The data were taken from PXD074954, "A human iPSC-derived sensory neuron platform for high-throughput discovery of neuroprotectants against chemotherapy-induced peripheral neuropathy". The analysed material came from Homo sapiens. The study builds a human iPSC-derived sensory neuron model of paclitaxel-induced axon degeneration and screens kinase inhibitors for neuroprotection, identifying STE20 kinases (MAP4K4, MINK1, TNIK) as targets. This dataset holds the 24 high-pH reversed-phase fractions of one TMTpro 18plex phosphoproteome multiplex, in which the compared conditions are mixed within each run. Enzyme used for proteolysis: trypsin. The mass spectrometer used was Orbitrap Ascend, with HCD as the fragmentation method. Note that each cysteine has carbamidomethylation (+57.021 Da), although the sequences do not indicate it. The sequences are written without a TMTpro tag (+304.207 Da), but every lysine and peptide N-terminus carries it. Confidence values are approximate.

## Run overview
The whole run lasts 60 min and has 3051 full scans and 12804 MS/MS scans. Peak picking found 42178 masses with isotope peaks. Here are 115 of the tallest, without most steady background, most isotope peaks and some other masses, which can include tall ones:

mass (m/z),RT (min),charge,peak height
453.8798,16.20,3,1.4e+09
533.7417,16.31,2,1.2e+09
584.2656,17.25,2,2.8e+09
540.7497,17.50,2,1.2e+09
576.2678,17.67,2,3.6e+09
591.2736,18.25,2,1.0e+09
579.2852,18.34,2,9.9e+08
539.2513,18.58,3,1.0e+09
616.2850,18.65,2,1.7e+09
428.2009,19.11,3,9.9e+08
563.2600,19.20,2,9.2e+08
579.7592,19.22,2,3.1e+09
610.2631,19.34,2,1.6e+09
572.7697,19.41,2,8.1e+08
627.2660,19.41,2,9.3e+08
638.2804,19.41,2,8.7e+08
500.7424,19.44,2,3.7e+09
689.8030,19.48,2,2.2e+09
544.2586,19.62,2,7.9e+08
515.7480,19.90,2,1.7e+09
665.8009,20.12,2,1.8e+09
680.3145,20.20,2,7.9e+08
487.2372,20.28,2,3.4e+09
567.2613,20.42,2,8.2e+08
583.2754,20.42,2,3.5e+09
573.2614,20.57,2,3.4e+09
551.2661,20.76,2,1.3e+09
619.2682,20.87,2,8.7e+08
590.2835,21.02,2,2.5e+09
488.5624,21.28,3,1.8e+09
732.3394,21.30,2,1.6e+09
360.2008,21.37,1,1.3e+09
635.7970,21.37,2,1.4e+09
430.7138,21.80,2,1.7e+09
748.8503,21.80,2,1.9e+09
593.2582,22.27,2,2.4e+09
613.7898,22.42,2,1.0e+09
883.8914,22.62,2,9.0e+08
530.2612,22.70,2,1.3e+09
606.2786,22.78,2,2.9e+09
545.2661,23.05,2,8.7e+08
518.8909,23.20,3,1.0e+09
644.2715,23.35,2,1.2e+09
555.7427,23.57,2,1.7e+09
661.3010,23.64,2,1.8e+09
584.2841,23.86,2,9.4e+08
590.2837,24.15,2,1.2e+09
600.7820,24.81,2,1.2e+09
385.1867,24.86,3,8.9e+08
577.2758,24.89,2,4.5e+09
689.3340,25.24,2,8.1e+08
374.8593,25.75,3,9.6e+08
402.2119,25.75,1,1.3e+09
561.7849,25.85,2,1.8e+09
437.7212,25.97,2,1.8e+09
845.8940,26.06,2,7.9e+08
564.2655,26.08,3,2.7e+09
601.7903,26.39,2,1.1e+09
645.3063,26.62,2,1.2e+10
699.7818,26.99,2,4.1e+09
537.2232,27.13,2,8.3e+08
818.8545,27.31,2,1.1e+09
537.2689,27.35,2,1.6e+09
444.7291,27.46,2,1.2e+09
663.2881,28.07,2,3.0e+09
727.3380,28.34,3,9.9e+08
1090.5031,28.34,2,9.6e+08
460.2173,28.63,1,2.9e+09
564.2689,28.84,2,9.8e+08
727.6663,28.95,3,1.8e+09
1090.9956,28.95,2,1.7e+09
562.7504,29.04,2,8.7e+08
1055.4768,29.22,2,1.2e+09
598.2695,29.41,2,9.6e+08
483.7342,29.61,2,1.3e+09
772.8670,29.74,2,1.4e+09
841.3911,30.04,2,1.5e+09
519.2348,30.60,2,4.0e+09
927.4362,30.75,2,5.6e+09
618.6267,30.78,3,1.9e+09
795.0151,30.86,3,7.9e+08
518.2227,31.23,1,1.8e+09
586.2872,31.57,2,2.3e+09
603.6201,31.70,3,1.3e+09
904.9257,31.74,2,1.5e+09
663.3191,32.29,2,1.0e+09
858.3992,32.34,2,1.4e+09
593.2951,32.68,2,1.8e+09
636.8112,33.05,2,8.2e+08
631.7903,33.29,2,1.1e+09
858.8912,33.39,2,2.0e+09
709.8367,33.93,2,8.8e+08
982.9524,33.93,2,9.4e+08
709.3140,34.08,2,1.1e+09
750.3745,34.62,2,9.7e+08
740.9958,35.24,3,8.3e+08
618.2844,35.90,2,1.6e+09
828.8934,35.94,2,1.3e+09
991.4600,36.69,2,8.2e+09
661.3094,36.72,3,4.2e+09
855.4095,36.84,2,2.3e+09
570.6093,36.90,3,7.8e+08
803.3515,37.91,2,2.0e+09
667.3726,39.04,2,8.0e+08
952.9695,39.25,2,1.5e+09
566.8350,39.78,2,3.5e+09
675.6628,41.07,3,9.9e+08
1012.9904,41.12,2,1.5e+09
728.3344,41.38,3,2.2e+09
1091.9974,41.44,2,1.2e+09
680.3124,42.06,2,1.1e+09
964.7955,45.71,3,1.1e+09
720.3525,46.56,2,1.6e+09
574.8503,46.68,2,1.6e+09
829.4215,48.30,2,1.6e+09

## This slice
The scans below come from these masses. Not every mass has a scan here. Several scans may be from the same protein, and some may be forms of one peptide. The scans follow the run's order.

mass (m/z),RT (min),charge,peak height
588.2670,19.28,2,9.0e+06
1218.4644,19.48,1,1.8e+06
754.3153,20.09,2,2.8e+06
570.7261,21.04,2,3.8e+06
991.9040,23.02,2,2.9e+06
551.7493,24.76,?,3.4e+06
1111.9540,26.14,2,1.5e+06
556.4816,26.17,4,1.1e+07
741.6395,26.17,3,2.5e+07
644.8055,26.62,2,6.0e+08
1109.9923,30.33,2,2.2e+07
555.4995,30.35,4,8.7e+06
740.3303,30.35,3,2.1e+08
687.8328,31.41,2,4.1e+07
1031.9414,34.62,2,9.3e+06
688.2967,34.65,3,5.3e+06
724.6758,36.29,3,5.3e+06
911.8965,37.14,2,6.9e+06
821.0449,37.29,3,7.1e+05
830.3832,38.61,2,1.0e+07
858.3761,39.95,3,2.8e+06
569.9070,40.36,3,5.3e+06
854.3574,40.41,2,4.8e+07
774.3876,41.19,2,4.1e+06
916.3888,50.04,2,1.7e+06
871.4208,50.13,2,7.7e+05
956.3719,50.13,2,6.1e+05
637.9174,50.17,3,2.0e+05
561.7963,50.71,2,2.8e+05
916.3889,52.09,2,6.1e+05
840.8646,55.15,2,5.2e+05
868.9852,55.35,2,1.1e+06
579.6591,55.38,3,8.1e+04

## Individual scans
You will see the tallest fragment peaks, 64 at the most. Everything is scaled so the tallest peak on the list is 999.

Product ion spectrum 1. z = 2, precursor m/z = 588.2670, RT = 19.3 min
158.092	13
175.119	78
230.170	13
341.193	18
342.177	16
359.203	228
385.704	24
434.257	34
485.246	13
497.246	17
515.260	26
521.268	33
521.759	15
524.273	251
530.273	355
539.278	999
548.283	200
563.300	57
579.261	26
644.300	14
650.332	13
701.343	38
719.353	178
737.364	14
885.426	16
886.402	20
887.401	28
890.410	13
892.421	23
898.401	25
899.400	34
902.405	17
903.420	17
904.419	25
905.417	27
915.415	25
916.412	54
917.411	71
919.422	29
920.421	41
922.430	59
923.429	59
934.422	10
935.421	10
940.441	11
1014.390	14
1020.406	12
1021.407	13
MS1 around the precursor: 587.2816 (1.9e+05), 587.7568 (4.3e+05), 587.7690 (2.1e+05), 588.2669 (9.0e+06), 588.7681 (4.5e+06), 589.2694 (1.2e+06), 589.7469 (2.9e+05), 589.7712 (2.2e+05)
Proposed sequence: EESS(+79.97)PSR
Posterior probability: 98%
Ions assigned: y1-NH3 at 158.09, y1 at 175.12, y3-H2O at 341.19, y3-NH3 at 342.18, y3 at 359.20, b1 at 434.26, y5-H3PO4 at 515.26, parent-H3PO4++ at 539.28, b2 at 563.30, parent-H2O++ at 579.26, y6-H3PO4 at 644.30, b3 at 650.33, b4-H3PO4 at 719.35

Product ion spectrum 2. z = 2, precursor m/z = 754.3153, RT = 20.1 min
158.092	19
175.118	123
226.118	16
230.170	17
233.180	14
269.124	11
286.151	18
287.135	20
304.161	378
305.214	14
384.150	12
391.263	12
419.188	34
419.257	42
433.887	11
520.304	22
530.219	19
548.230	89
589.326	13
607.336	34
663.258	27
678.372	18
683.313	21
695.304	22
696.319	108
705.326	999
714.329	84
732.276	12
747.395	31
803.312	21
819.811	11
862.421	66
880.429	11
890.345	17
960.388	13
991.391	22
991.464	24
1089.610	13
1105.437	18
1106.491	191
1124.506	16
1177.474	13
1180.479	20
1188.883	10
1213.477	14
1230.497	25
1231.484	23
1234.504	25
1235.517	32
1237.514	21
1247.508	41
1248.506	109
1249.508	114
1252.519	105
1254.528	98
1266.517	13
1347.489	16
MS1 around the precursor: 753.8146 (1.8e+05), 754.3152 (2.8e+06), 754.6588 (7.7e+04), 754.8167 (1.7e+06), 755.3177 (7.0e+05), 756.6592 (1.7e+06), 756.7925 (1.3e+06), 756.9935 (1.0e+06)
Proposed sequence: NTSAS(+79.97)DEDER
Posterior probability: 99%
Ions assigned: y1-NH3 at 158.09, y1 at 175.12, y2-H2O at 286.15, y2-NH3 at 287.14, y2 at 304.16, cleaved tag at 305.21, a1 at 391.26, y3 at 419.19, b1 at 419.26, b2 at 520.30, y4-H2O at 530.22, y4 at 548.23, b3-H2O at 589.33, b3 at 607.34, y5 at 663.26, b4 at 678.37, parent-H3PO4++ at 705.33, y6-H3PO4 at 732.28, b5-H3PO4 at 747.40, y7-H3PO4 at 803.31, b6-H3PO4 at 862.42, y8-H3PO4 at 890.35, y9-H3PO4 at 991.39, b7-H3PO4 at 991.46, b8-H3PO4 at 1106.49

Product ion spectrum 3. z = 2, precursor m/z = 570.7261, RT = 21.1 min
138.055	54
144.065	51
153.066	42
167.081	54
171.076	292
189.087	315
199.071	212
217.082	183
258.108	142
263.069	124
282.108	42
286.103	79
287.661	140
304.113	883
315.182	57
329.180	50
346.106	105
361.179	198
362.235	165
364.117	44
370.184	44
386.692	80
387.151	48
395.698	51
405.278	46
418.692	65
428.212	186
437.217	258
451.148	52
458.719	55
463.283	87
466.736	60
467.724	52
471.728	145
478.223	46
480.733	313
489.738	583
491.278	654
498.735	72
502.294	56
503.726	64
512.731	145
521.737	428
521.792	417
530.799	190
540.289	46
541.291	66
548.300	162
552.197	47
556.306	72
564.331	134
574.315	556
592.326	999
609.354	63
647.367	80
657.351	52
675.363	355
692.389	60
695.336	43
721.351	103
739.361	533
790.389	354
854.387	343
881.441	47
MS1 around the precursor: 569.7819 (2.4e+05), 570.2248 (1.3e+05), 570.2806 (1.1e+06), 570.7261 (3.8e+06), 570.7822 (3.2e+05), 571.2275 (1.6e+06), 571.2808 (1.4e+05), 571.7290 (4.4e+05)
Proposed sequence: GETM(+15.99)DT(+79.97)S
Posterior probability: 55%
Next best: GETM(+15.99)DTS(+79.97), 40%
The fragments leave the site open.
Ions assigned under the best match: y2-H3PO4 at 189.09, int M(+15.99)D at 263.07, y3-H3PO4 at 304.11, int TM(+15.99)D-H2O at 346.11, b1 at 362.24, int TM(+15.99)D at 364.12, y4-H3PO4 at 451.15, a2 at 463.28, b2 at 491.28, parent-H3PO4++ at 521.74, y5-H3PO4 at 552.20, a3 at 564.33, b3-H2O at 574.32, b3 at 592.33, b4-CH4SO at 675.36, b4-H2O at 721.35, b4 at 739.36, b5-CH4SO at 790.39, b5 at 854.39

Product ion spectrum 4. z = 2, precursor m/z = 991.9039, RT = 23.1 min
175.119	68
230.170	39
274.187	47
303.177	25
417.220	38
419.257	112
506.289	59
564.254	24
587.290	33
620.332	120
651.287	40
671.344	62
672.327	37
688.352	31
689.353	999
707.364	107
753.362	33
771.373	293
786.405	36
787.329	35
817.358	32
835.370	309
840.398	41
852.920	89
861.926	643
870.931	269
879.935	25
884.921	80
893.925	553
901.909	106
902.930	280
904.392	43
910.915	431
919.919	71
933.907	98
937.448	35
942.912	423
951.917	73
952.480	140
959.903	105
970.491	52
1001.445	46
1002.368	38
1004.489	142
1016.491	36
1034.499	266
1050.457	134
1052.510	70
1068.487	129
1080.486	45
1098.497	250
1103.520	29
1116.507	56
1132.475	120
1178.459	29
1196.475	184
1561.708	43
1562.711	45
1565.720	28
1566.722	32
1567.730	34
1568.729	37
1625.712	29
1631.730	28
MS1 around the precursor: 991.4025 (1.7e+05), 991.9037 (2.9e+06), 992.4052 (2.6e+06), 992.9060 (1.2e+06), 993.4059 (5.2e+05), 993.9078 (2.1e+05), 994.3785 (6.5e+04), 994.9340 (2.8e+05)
Proposed sequence: NSNS(+79.97)PPS(+79.97)PSSM(+15.99)NQR
Posterior probability: 95%
Ions assigned: y1 at 175.12, y2 at 303.18, y3 at 417.22, b1 at 419.26, b2 at 506.29, y4 at 564.25, y5-CH4SO at 587.29, b3 at 620.33, y5 at 651.29, b4-H3PO4 at 689.35, y7-CH4SO at 771.37, b5-H3PO4 at 786.41, b4 at 787.33, y7-H2O at 817.36, y7 at 835.37, y8-H3PO4 at 904.39, parent-H3PO4++ at 942.91, parent-CH4SO++ at 959.90, y9-H3PO4 at 1001.45, y8 at 1002.37, b7-H3PO4 at 1050.46, y10-H3PO4 at 1098.50, y10-CH4SO at 1132.48, y10-H2O at 1178.46, y10 at 1196.48

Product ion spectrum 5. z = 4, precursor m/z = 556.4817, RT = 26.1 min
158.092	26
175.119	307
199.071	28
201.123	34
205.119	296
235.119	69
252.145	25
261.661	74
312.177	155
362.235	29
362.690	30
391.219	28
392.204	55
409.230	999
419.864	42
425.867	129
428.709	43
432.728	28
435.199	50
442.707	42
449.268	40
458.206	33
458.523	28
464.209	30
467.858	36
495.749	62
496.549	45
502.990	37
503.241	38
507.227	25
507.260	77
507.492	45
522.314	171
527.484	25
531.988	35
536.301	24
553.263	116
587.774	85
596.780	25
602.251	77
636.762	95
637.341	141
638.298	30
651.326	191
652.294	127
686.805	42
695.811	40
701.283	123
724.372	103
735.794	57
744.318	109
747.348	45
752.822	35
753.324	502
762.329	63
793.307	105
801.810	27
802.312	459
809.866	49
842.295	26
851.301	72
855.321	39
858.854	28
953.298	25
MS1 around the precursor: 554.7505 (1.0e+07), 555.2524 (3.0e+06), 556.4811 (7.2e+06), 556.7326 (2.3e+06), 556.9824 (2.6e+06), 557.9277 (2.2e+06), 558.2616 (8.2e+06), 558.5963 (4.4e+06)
Proposed sequence: GSSDGRGS(+79.97)DS(+79.97)ESDLPHR
Posterior probability: 98%
Ions assigned: y1-NH3 at 158.09, y1 at 175.12, y3++ at 205.12, int PH at 235.12, y4++ at 261.66, y2 at 312.18, b1 at 362.24, y6++ at 362.69, y3-H2O at 391.22, y3-NH3 at 392.20, y3 at 409.23, b6++ at 432.73, b2 at 449.27, b8-H3PO4++ at 495.75, y4 at 522.31, parent-H3PO4++++ at 531.99, b3 at 536.30, b9-H3PO4++ at 553.26, b9++ at 602.25, b10-H3PO4++ at 636.76, y5 at 637.34, b4 at 651.33, b11-H3PO4++ at 701.28, y6 at 724.37, b13-H3PO4++ at 802.31, b13-H2O++ at 842.30, b13++ at 851.30, b14-H3PO4++ at 858.85

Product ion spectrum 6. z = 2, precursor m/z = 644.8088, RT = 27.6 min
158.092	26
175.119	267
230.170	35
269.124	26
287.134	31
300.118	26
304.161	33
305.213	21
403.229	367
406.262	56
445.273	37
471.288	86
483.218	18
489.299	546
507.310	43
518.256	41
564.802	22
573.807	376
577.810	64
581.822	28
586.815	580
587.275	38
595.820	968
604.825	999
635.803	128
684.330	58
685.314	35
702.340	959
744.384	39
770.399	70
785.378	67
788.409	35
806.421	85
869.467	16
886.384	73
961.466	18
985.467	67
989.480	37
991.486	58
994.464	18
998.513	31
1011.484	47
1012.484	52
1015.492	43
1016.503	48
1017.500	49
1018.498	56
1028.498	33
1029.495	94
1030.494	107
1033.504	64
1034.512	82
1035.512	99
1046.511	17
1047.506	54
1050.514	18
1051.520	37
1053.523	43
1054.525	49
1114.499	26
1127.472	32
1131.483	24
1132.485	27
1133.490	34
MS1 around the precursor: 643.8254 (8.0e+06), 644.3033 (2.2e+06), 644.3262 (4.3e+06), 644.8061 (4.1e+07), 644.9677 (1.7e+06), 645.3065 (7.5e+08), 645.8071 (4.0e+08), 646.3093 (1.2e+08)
Proposed sequence: TT(+79.97)PSDVER
Posterior probability: 95%
Next best: TTPS(+79.97)DVER, 5%
The fragments leave the site open.
Ions assigned under the best match: y1-NH3 at 158.09, y1 at 175.12, y2-NH3 at 287.13, int PSD at 300.12, y2 at 304.16, cleaved tag at 305.21, y3 at 403.23, b1 at 406.26, b2-H3PO4 at 489.30, y4 at 518.26, b2 at 587.28, parent-H3PO4++ at 595.82, parent-H2O++ at 635.80, b3 at 684.33, y6-NH3 at 685.31, y6 at 702.34, y7-H3PO4 at 785.38, b5-H3PO4 at 788.41, b5 at 886.38, b7 at 1114.50

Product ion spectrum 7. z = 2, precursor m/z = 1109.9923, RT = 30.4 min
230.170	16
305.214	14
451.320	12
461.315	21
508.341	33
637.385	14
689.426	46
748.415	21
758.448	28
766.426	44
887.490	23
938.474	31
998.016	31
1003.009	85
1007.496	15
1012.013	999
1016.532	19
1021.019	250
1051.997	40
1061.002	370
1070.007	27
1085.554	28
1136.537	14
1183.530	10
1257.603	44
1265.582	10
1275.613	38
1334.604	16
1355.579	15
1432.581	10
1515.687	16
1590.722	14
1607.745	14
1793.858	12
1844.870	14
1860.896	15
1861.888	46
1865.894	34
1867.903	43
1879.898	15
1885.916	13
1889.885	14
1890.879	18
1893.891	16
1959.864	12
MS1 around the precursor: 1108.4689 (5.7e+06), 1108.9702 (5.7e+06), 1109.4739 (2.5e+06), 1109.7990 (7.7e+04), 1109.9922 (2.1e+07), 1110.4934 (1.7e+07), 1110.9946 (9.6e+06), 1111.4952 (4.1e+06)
Proposed sequence: RVES(+79.97)EES(+79.97)GDEEGK
Posterior probability: 99%
Ions assigned: cleaved tag at 305.21, y1 at 451.32, b1 at 461.32, y2 at 508.34, y3 at 637.39, b3 at 689.43, y4-H2O at 748.42, b4-H3PO4 at 758.45, y4 at 766.43, b5-H3PO4 at 887.49, y6 at 938.47, y7-H3PO4 at 1007.50, b6-H3PO4 at 1016.53, parent-H3PO4++ at 1061.00, y8-H3PO4 at 1136.54, b7-H3PO4 at 1183.53, y9-H3PO4 at 1265.58, b9-H3PO4 at 1355.58, y10-H3PO4 at 1432.58

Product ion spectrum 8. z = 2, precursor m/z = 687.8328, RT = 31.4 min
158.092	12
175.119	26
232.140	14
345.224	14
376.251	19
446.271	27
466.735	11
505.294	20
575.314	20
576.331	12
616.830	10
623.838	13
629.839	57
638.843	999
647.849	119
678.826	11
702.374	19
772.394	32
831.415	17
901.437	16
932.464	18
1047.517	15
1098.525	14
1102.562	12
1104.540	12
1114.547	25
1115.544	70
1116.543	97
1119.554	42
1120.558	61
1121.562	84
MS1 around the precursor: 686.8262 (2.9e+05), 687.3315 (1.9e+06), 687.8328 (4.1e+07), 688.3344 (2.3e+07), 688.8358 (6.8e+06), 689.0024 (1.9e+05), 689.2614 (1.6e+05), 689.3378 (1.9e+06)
Proposed sequence: AEAGS(+79.97)ETLGR
Posterior probability: 99%
Ions assigned: y1-NH3 at 158.09, y1 at 175.12, y2 at 232.14, y3 at 345.22, b1 at 376.25, y4 at 446.27, b2 at 505.29, y5 at 575.31, b3 at 576.33, parent-H3PO4++ at 638.84, parent-H2O++ at 678.83, b5-H3PO4 at 702.37, y8-H3PO4 at 772.39, b6-H3PO4 at 831.42, y9-H3PO4 at 901.44, b7-H3PO4 at 932.46, b9-H3PO4 at 1102.56

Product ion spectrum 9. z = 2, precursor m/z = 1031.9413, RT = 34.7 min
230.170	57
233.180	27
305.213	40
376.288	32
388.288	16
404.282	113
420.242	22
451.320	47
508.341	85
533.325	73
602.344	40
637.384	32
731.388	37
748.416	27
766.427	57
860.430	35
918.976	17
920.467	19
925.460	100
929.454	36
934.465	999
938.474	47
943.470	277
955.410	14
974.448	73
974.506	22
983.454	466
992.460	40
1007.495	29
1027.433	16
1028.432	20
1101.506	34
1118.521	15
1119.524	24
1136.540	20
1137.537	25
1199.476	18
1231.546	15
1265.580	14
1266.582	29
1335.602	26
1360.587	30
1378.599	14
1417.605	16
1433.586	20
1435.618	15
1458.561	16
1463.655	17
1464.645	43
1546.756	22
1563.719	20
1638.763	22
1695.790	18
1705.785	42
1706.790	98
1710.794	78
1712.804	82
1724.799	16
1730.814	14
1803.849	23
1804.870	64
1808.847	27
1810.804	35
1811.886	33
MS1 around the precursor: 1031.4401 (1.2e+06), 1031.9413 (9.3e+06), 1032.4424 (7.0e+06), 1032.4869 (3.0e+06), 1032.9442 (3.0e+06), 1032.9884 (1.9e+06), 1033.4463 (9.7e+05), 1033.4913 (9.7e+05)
Compared with scan 7, this peptide measures about 156.10 Da lighter. The peaks in common include that scan's y1, y2, y3, y4 and y6. Shifted by that mass: that scan's b3 to 533.33 (b2 here).
Proposed sequence: VES(+79.97)EES(+79.97)GDEEGK
Posterior probability: 99%
Ions assigned: cleaved tag at 305.21, a1 at 376.29, b1 at 404.28, y1 at 451.32, y2 at 508.34, b2 at 533.33, b3-H3PO4 at 602.34, y3 at 637.38, b4-H3PO4 at 731.39, y4-H2O at 748.42, y4 at 766.43, b5-H3PO4 at 860.43, y6-H2O at 920.47, y6 at 938.47, y7-H3PO4 at 1007.50, b6-H3PO4 at 1027.43, b6-H3PO4 M+1 at 1028.43, y8-H3PO4 at 1136.54, y8-H3PO4 M+1 at 1137.54, b8-H3PO4 at 1199.48, y9-H3PO4 at 1265.58

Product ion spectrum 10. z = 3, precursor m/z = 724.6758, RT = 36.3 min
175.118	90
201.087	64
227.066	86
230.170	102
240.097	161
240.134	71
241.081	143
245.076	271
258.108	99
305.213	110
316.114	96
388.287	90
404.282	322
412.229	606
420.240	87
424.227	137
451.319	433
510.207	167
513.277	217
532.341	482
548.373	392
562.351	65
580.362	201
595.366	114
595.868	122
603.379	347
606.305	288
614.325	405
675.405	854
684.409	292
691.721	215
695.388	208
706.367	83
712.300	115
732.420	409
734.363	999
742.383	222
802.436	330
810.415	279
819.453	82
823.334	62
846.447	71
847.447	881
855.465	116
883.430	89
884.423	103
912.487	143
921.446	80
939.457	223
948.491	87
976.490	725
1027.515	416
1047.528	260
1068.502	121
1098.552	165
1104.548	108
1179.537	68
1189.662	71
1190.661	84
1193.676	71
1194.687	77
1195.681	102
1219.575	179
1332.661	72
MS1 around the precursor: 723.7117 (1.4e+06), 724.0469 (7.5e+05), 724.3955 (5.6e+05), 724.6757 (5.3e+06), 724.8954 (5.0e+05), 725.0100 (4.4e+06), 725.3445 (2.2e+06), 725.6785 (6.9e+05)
Proposed sequence: VQAEDEAN(+0.98)GLQTTPAS(+79.97)R
Posterior probability: 90%
Ions assigned: y1 at 175.12, int AE at 201.09, int ED-H2O at 227.07, int ED at 245.08, cleaved tag at 305.21, int AED at 316.11, b1 at 404.28, y4-H3PO4 at 412.23, y4 at 510.21, y5-H3PO4 at 513.28, b2 at 532.34, b3 at 603.38, y6-H3PO4 at 614.33, y6 at 712.30, b4 at 732.42, y7-H3PO4 at 742.38, a5 at 819.45, y7-NH3 at 823.33, b5 at 847.45, y8-H3PO4 at 855.47, y9-H3PO4 at 912.49, a6 at 948.49, b6 at 976.49, y10-H3PO4 at 1027.52, b7 at 1047.53, y11-H3PO4 at 1098.55, b9 at 1219.58, b10 at 1332.66

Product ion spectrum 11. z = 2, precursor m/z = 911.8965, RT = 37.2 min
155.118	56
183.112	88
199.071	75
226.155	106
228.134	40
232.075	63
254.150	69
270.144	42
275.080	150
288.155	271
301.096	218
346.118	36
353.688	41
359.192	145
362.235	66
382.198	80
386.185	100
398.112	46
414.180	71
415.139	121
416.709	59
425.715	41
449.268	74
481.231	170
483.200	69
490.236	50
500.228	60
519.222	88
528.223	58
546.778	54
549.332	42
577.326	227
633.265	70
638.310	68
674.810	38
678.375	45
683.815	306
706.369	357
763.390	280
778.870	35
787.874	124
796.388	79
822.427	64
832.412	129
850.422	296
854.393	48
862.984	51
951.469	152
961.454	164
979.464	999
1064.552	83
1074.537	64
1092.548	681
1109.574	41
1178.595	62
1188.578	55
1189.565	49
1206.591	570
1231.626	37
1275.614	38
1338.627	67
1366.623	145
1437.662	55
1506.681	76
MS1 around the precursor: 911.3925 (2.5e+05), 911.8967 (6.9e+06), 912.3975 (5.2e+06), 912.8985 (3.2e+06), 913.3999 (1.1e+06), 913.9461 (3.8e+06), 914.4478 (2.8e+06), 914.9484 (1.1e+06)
Proposed sequence: GSQEGSELNCAS(+79.97)LS
Posterior probability: 80%
Next best: GSQEGSELNCASLS(+79.97), 20%
The fragments leave the site open.
Ions assigned under the best match: int LN at 228.13, int CA at 232.08, int NC at 275.08, y3-H3PO4 at 288.16, int NCA at 346.12, y4-H3PO4 at 359.19, b1 at 362.24, b2 at 449.27, y5-H3PO4 at 519.22, a3 at 549.33, b3 at 577.33, y6-H3PO4 at 633.27, a4 at 678.38, b4 at 706.37, b5 at 763.39, a6 at 822.43, b6-H2O at 832.41, b6 at 850.42, a7 at 951.47, b7-H2O at 961.45, b7 at 979.46, a8 at 1064.55, b8-H2O at 1074.54, b8 at 1092.55, a9 at 1178.60, b9-H2O at 1188.58, b9-NH3 at 1189.57, b9 at 1206.59, a10 at 1338.63, b10 at 1366.62, b11 at 1437.66, b12-H3PO4 at 1506.68

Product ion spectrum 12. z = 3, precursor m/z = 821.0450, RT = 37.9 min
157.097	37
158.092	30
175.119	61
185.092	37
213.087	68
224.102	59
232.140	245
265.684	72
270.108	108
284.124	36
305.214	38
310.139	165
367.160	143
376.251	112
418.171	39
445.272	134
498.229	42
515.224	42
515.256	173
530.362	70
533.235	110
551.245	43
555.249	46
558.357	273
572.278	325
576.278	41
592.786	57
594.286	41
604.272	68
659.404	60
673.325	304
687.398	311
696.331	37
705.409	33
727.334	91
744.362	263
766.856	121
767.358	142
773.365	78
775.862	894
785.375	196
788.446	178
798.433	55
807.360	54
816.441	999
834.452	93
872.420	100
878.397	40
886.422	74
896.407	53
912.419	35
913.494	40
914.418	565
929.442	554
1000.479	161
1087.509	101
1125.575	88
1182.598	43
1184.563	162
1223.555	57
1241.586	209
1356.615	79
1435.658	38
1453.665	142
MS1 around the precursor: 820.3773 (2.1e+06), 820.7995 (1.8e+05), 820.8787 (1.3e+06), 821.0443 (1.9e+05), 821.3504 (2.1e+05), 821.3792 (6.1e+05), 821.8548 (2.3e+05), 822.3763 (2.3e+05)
Proposed sequence: not identified

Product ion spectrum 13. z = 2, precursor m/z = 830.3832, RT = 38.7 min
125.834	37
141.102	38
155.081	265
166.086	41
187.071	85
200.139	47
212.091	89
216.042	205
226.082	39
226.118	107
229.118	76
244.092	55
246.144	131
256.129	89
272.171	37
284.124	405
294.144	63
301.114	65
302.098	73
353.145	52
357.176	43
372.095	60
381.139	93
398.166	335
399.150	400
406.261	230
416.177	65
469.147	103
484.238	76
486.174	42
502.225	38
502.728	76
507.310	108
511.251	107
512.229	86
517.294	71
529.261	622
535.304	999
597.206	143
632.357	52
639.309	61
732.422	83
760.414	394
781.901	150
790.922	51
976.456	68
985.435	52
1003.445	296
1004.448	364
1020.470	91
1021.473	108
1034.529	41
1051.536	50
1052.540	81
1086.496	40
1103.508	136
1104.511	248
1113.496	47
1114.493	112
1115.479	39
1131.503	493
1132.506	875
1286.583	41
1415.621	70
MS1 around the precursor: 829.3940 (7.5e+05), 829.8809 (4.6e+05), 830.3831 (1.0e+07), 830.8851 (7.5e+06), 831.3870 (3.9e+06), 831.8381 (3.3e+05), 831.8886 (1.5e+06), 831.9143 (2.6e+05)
Proposed sequence: TEPQY(+79.97)QPGENL
Posterior probability: 99%
Ions assigned: int PG at 155.08, int GE at 187.07, imm. Y(ph) at 216.04, int EN-H2O at 226.08, int PQ at 226.12, y2-NH3 at 229.12, int EN at 244.09, y2 at 246.14, int PGE at 284.12, int GEN at 301.11, y3-H2O at 357.18, int QY(+79.97) at 372.10, int PGEN at 398.17, b1 at 406.26, int PQY(+79.97) at 469.15, a2 at 507.31, y5-H2O at 511.25, y5-NH3 at 512.23, b2-H2O at 517.29, y5 at 529.26, b2 at 535.30, int PQY(+79.97)Q at 597.21, b3 at 632.36, y6-H2O at 639.31, a4 at 732.42, b4 at 760.41, b5-H2O at 985.44, b5 at 1003.45, b5 M+1 at 1004.45, a6 at 1103.51, b6-H2O at 1113.50, b6 at 1131.50

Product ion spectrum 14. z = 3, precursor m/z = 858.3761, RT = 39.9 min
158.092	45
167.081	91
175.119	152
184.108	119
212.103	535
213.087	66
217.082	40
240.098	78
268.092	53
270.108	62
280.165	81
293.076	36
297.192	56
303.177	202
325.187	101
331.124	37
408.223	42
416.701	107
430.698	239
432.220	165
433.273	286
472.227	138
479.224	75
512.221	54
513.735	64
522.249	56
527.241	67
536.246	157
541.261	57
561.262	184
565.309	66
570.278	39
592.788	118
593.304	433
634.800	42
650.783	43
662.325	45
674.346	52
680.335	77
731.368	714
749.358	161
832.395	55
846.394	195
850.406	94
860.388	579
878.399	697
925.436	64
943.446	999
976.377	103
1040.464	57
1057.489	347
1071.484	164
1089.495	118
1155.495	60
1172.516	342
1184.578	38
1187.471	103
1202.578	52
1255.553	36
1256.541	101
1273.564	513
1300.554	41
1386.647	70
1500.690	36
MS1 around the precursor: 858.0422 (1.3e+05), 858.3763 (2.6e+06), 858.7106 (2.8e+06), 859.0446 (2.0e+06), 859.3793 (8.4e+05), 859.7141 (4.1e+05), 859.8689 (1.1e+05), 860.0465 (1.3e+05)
Proposed sequence: QCSS(+79.97)EPNITDNPDGLEEGAR
Posterior probability: 95%
Ions assigned: y1-NH3 at 158.09, y1 at 175.12, int PN-CO at 184.11, int PN at 212.10, int PD at 213.09, int TD at 217.08, int PDG at 270.11, y3 at 303.18, int PNI at 325.19, int TDN at 331.12, y4 at 432.22, b1 at 433.27, y9++ at 472.23, int PNITD at 541.26, y5 at 561.26, a2 at 565.31, b2 at 593.30, b3-H2O at 662.33, y6 at 674.35, b3 at 680.34, y7 at 731.37, b4-H3PO4 at 749.36, y8 at 846.39, b5-H3PO4 at 878.40, y9-H2O at 925.44, y9 at 943.45, b5 at 976.38, y10-NH3 at 1040.46, y10 at 1057.49, b7-H3PO4 at 1089.50, y11-NH3 at 1155.50, y11 at 1172.52, b7 at 1187.47, b8-H3PO4 at 1202.58, y12-H2O at 1255.55, y12-NH3 at 1256.54, y12 at 1273.56, b8 at 1300.55, y13 at 1386.65, y14 at 1500.69

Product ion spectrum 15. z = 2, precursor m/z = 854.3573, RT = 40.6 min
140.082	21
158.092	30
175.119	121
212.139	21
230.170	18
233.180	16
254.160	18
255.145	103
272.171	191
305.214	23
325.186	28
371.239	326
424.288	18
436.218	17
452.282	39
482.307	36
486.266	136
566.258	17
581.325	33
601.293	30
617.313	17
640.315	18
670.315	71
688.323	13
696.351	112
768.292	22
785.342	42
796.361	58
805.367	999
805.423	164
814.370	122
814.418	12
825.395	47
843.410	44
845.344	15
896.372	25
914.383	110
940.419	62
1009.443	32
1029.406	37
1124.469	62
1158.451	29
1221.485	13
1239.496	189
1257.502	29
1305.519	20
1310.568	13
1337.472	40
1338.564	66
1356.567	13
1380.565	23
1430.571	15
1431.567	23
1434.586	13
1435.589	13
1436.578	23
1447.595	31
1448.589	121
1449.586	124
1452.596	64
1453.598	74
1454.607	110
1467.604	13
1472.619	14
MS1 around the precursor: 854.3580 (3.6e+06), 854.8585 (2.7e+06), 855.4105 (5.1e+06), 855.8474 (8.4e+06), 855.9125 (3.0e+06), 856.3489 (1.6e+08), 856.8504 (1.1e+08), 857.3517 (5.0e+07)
Proposed sequence: FEDEDS(+79.97)DDVPR
Posterior probability: 99%
Ions assigned: y1-NH3 at 158.09, y1 at 175.12, y2-H2O at 254.16, y2-NH3 at 255.15, y2 at 272.17, cleaved tag at 305.21, y3 at 371.24, a1 at 424.29, b1 at 452.28, y4 at 486.27, b2 at 581.33, y5 at 601.29, y6-H3PO4 at 670.32, b3 at 696.35, y6 at 768.29, y7-H3PO4 at 785.34, parent-H3PO4++ at 805.37, b4 at 825.40, parent-H2O++ at 845.34, y8-H3PO4 at 914.38, b5 at 940.42, b6-H3PO4 at 1009.44, y9-H3PO4 at 1029.41, b7-H3PO4 at 1124.47, y10-H3PO4 at 1158.45, b8-H3PO4 at 1239.50, b8 at 1337.47, b9-H3PO4 at 1338.56

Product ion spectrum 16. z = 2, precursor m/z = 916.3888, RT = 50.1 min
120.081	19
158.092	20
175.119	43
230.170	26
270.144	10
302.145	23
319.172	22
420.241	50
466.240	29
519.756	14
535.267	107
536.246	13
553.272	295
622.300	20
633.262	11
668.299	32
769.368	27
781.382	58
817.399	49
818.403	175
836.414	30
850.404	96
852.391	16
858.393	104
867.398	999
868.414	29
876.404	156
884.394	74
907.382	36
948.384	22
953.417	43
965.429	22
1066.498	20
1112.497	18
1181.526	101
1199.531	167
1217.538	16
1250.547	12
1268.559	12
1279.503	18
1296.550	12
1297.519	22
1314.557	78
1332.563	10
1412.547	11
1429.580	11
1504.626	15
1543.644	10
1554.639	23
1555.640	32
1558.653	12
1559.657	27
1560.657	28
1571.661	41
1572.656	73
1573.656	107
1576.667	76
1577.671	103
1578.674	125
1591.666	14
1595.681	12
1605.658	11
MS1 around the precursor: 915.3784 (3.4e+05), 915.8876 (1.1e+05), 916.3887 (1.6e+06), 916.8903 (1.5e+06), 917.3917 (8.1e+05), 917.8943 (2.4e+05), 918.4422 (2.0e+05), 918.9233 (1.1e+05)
Proposed sequence: DDSFDS(+79.97)LDSFGSR
Posterior probability: 99%
Ions assigned: imm. F at 120.08, y1-NH3 at 158.09, y1 at 175.12, y3-NH3 at 302.15, y3 at 319.17, b1 at 420.24, y4 at 466.24, b2 at 535.27, y5-NH3 at 536.25, y5 at 553.27, b3 at 622.30, y6 at 668.30, b4 at 769.37, y7 at 781.38, y8-H3PO4 at 850.40, parent-H3PO4++ at 867.40, b5 at 884.39, parent-H2O++ at 907.38, y8 at 948.38, b6-H3PO4 at 953.42, y9-H3PO4 at 965.43, b7-H3PO4 at 1066.50, y10-H3PO4 at 1112.50, b8-H3PO4 at 1181.53, y11-H3PO4 at 1199.53, b9-H3PO4 at 1268.56, b8 at 1279.50, y11 at 1297.52, y12-H3PO4 at 1314.56, y12 at 1412.55

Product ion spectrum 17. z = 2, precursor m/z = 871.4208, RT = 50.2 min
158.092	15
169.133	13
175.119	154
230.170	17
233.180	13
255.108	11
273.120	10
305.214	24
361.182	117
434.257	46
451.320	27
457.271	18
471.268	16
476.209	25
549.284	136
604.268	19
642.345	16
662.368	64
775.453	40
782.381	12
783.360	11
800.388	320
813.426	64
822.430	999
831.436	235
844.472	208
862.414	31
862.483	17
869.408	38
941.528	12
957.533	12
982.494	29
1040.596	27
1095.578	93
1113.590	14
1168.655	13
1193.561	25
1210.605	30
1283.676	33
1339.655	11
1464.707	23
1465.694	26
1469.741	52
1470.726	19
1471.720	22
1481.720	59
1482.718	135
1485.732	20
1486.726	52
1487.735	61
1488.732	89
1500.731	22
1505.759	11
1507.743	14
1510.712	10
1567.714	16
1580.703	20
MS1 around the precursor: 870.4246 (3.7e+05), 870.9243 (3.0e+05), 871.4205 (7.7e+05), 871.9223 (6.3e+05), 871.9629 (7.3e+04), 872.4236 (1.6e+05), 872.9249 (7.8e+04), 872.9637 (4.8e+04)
Proposed sequence: EDLLS(+79.97)PVQDADR
Posterior probability: 99%
Ions assigned: y1-NH3 at 158.09, y1 at 175.12, y2-NH3 at 273.12, cleaved tag at 305.21, y3 at 361.18, b1 at 434.26, y4 at 476.21, b2 at 549.28, y5 at 604.27, b3 at 662.37, b4 at 775.45, y7-H2O at 782.38, y7-NH3 at 783.36, y7 at 800.39, parent-H3PO4++ at 822.43, b5-H3PO4 at 844.47, parent-H2O++ at 862.41, y8-H3PO4 at 869.41, b6-H3PO4 at 941.53, y9-H3PO4 at 982.49, b7-H3PO4 at 1040.60, y10-H3PO4 at 1095.58, b8-H3PO4 at 1168.66, y10 at 1193.56, y11-H3PO4 at 1210.61, b9-H3PO4 at 1283.68, b11-H3PO4 at 1469.74, b11 at 1567.71

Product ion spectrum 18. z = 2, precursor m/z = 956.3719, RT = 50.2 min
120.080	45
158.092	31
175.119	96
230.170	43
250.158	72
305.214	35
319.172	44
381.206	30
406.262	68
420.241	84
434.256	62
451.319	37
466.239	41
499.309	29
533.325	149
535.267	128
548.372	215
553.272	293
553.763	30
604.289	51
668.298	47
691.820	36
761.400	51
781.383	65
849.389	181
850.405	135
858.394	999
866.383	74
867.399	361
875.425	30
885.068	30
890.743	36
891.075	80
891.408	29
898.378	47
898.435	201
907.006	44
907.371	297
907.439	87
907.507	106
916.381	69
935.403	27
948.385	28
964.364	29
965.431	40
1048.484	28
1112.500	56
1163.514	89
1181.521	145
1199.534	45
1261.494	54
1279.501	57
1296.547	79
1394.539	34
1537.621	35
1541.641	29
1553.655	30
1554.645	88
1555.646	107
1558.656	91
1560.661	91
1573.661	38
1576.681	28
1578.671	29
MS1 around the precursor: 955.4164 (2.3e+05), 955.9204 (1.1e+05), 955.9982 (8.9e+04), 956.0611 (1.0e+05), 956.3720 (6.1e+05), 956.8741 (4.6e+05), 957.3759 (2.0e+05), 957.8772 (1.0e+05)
Against scan 16, the neutral mass is about 79.97 Da heavier. The peaks in common include scan 16's b2, y1, y3, y4, y5, y6, y7 and y8. Moved by the same mass: that scan's b5 to 964.36.
Proposed sequence: DDS(+79.97)FDS(+79.97)LDSFGSR
Posterior probability: 99%
Ions assigned: imm. F at 120.08, y1-NH3 at 158.09, y1 at 175.12, cleaved tag at 305.21, y3 at 319.17, b1 at 420.24, y4 at 466.24, b2 at 535.27, y5 at 553.27, b3-H3PO4 at 604.29, y6 at 668.30, y7 at 781.38, y8-H3PO4 at 850.41, b5-H3PO4 at 866.38, y8 at 948.39, b5 at 964.36, y9-H3PO4 at 965.43, y10-H3PO4 at 1112.50, b8-H3PO4 at 1261.49, y11-H3PO4 at 1279.50

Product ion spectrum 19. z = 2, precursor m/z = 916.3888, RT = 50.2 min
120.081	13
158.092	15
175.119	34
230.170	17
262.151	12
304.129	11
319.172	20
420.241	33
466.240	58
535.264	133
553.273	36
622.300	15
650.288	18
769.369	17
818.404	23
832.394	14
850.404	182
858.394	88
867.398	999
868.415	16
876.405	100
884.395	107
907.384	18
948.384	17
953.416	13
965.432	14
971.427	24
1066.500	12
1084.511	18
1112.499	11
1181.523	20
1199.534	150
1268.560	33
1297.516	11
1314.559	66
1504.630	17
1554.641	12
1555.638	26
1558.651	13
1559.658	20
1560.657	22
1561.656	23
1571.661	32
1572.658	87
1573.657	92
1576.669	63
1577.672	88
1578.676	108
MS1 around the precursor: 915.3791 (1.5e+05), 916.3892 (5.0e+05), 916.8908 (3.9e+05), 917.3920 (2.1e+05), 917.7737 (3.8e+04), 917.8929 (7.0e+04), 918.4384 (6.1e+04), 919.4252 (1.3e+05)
The same precursor as scan 16 and at about the same time. A modification may sit on another residue here, which would move the fragments between the two sites. Recurring here: scan 16's b3, b4, b5, y1, y3, y4, y8 and y11.
Proposed sequence: DDSFDSLDS(+79.97)FGSR
Posterior probability: 55%
Next best: DDSFDS(+79.97)LDSFGSR, 40%
The fragments leave the site open.
Ions assigned under the best match: imm. F at 120.08, y1-NH3 at 158.09, y1 at 175.12, y2 at 262.15, y3 at 319.17, b1 at 420.24, y4 at 466.24, b2 at 535.26, b3 at 622.30, y6-H3PO4 at 650.29, b4 at 769.37, y8-H3PO4 at 850.40, parent-H3PO4++ at 867.40, b5 at 884.40, parent-H2O++ at 907.38, y8 at 948.38, b6-H2O at 953.42, y9-H3PO4 at 965.43, b6 at 971.43, b7-H2O at 1066.50, b7 at 1084.51, y10-H3PO4 at 1112.50, b8-H2O at 1181.52, b8 at 1199.53, b9-H3PO4 at 1268.56, y11 at 1297.52, y12-H3PO4 at 1314.56

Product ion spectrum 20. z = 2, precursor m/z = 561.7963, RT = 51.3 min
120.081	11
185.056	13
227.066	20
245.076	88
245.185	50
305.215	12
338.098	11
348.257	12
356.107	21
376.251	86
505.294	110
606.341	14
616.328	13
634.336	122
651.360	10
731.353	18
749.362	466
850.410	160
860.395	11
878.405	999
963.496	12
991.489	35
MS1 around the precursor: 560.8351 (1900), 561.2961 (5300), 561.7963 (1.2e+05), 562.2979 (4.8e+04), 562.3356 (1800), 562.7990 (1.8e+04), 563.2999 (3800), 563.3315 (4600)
Proposed sequence: unknown

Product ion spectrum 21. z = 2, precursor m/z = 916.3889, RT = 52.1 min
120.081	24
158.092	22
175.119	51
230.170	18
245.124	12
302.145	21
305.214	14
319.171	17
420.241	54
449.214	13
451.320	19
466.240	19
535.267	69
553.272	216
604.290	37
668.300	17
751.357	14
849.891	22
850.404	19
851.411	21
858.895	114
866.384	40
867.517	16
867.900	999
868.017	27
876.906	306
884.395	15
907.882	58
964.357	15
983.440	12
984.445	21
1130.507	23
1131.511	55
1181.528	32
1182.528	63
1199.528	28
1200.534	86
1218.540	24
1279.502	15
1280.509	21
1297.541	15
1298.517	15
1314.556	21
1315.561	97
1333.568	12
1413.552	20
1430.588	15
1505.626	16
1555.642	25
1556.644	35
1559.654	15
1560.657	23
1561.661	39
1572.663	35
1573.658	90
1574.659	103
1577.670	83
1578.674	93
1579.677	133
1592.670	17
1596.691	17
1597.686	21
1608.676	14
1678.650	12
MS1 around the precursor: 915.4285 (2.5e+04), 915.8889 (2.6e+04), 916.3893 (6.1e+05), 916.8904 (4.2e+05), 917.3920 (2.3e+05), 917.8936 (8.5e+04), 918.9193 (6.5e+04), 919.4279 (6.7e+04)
Same precursor as scan 16, but 2 min later. A modification may sit on another residue here, which would move the fragments between the two sites. The peaks in common include that scan's b1, b2, b8, y1, y3, y4, y5 and y6.
Proposed sequence: DDS(+79.97)FDSLDSFGSR
Posterior probability: 99%
Ions assigned: imm. F at 120.08, y1-NH3 at 158.09, y1 at 175.12, y2-NH3 at 245.12, y3-NH3 at 302.15, cleaved tag at 305.21, y3 at 319.17, b1 at 420.24, y4-NH3 at 449.21, y4 at 466.24, b2 at 535.27, y5 at 553.27, b3-H3PO4 at 604.29, y6 at 668.30, b4-H3PO4 at 751.36, y8-H2O at 850.40, b5-H3PO4 at 866.38, parent-NH3++ at 907.88, b5 at 964.36, y9 at 983.44, y10 at 1130.51, b8-H3PO4 at 1181.53, y11-H3PO4 at 1199.53, b8 at 1279.50, b8 M+1 at 1280.51, y12-H3PO4 at 1314.56

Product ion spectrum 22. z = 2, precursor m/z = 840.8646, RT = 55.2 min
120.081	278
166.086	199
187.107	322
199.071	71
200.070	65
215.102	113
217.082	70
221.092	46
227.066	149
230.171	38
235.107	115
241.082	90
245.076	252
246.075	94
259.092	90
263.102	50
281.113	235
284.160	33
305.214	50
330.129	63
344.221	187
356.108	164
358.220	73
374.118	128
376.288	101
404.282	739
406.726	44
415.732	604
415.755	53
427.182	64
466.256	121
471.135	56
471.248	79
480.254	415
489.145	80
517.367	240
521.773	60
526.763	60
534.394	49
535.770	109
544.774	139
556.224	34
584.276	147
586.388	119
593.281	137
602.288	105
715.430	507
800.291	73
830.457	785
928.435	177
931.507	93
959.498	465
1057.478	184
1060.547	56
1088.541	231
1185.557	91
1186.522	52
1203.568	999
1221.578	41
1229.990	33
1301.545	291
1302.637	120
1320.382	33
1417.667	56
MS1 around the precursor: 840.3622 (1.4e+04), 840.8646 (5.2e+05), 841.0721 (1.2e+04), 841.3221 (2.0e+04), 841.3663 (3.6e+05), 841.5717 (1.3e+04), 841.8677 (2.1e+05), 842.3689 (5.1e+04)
Proposed sequence: VLS(+79.97)EDEEDVDF
Posterior probability: 99%
Ions assigned: imm. F at 120.08, y1 at 166.09, int DV-CO at 187.11, int DV at 215.10, int ED-CO at 217.08, int ED-H2O at 227.07, int EE-H2O at 241.08, int ED at 245.08, int EE at 259.09, y2-H2O at 263.10, y2 at 281.11, cleaved tag at 305.21, int DVD at 330.13, int EDE-H2O at 356.11, int EDE at 374.12, a1 at 376.29, b1 at 404.28, int DEED at 489.15, b2 at 517.37, b3-H3PO4 at 586.39, b4-H3PO4 at 715.43, b5-H3PO4 at 830.46, b5 at 928.44, b6-H3PO4 at 959.50, b6 at 1057.48, b7-H3PO4 at 1088.54, b7 at 1186.52, b8-H3PO4 at 1203.57, b8 at 1301.55, b9-H3PO4 at 1302.64, b10-H3PO4 at 1417.67

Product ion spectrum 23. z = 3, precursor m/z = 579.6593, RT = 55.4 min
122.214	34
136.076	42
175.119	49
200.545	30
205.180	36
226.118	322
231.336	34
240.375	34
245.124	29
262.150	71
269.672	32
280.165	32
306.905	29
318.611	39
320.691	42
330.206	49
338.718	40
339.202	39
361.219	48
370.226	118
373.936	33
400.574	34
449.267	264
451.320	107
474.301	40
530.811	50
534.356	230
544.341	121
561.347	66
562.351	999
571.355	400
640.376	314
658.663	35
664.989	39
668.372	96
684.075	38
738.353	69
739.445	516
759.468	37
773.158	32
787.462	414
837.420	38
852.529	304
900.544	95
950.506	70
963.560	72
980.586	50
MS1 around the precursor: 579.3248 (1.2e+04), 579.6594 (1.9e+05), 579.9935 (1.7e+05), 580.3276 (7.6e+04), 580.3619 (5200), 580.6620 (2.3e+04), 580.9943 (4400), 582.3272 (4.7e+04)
Proposed sequence: GSLPQLVS(+79.97)PIVSR
Posterior probability: 99%
Ions assigned: y1 at 175.12, int PQ at 226.12, y2-NH3 at 245.12, y2 at 262.15, y6-H3PO4++ at 320.69, int LPQ at 339.20, y3 at 361.22, y7-H3PO4++ at 370.23, b2 at 449.27, y4 at 474.30, a3 at 534.36, b3-H2O at 544.34, b3 at 562.35, y5 at 571.36, y6-H3PO4 at 640.38, y6 at 738.35, y7-H3PO4 at 739.45, a5 at 759.47, b5 at 787.46, y7 at 837.42, y8-H3PO4 at 852.53, b6 at 900.54, y8 at 950.51, y9-H3PO4 at 980.59

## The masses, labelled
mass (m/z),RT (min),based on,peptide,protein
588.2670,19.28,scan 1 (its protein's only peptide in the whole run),EESS(+79.97)PSR,CAP2 (rests on one peptide)
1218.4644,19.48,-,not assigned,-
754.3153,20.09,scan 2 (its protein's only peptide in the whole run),NTSAS(+79.97)DEDER,LRRFIP1 (rests on one peptide)
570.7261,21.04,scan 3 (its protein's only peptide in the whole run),GETM(+15.99)DT(+79.97)S (site uncertain),RUVBL2 (rests on one peptide)
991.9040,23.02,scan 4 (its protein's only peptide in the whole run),NSNS(+79.97)PPS(+79.97)PSSM(+15.99)NQR,IRF2BP2 (rests on one peptide)
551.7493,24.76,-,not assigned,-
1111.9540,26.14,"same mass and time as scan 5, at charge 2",GSSDGRGS(+79.97)DS(+79.97)ESDLPHR,LIMCH1
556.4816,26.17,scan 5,GSSDGRGS(+79.97)DS(+79.97)ESDLPHR,LIMCH1
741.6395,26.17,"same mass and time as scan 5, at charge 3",GSSDGRGS(+79.97)DS(+79.97)ESDLPHR,LIMCH1
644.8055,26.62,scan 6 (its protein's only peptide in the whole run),TT(+79.97)PSDVER (site uncertain),STARD13 (rests on one peptide)
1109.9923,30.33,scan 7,RVES(+79.97)EES(+79.97)GDEEGK,PPP1R7
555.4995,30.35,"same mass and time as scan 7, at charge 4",RVES(+79.97)EES(+79.97)GDEEGK,PPP1R7
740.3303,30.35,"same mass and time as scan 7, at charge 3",RVES(+79.97)EES(+79.97)GDEEGK,PPP1R7
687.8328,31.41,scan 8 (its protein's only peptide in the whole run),AEAGS(+79.97)ETLGR,TASOR2 (rests on one peptide)
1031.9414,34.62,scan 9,VES(+79.97)EES(+79.97)GDEEGK,PPP1R7
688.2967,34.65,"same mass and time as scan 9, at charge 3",VES(+79.97)EES(+79.97)GDEEGK,PPP1R7
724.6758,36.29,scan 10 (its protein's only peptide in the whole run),VQAEDEAN(+0.98)GLQTTPAS(+79.97)R,CLIP1 (rests on one peptide)
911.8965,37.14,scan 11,GSQEGSELNCAS(+79.97)LS (site uncertain),PRR5L
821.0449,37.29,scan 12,not assigned,-
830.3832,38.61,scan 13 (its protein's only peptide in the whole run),TEPQY(+79.97)QPGENL,FYN (or a close relative) (rests on one peptide)
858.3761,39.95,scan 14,QCSS(+79.97)EPNITDNPDGLEEGAR,PRR5L
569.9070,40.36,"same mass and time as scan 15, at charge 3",FEDEDS(+79.97)DDVPR,RBM25
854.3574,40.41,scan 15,FEDEDS(+79.97)DDVPR,RBM25
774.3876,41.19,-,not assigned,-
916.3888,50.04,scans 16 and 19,DDSFDS(+79.97)LDSFGSR,LIMCH1
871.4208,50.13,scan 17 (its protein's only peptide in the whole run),EDLLS(+79.97)PVQDADR,SLITRK5 (rests on one peptide)
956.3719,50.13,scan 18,DDS(+79.97)FDS(+79.97)LDSFGSR,LIMCH1
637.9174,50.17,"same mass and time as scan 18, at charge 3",DDS(+79.97)FDS(+79.97)LDSFGSR,LIMCH1
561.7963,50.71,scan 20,not assigned,-
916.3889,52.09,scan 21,DDS(+79.97)FDSLDSFGSR,LIMCH1
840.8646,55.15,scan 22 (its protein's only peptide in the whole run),VLS(+79.97)EDEEDVDF,FLNB (rests on one peptide)
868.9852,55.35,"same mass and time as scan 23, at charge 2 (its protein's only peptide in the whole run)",GSLPQLVS(+79.97)PIVSR,MPDZ (rests on one peptide)
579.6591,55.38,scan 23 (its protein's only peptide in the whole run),GSLPQLVS(+79.97)PIVSR,MPDZ (rests on one peptide)

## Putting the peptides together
- Scans 5, 16, 18, 19 and 21: 2 peptides of LIM and calponin homology domains-containing protein 1 (LIMCH1, Q9UPQ0). These scans cover residues 199-211 and 224-240 of its 1083 residues.
- Scans 7 and 9: 2 peptides of Protein phosphatase 1 regulatory subunit 7 (PPP1R7, Q15435). These scans cover residues 21-33 of its 360 residues.
- Scans 11 and 14: 2 peptides of Proline-rich protein 5-like (PRR5L, Q6MZQ0). These scans cover residues 335-368 of its 368 residues.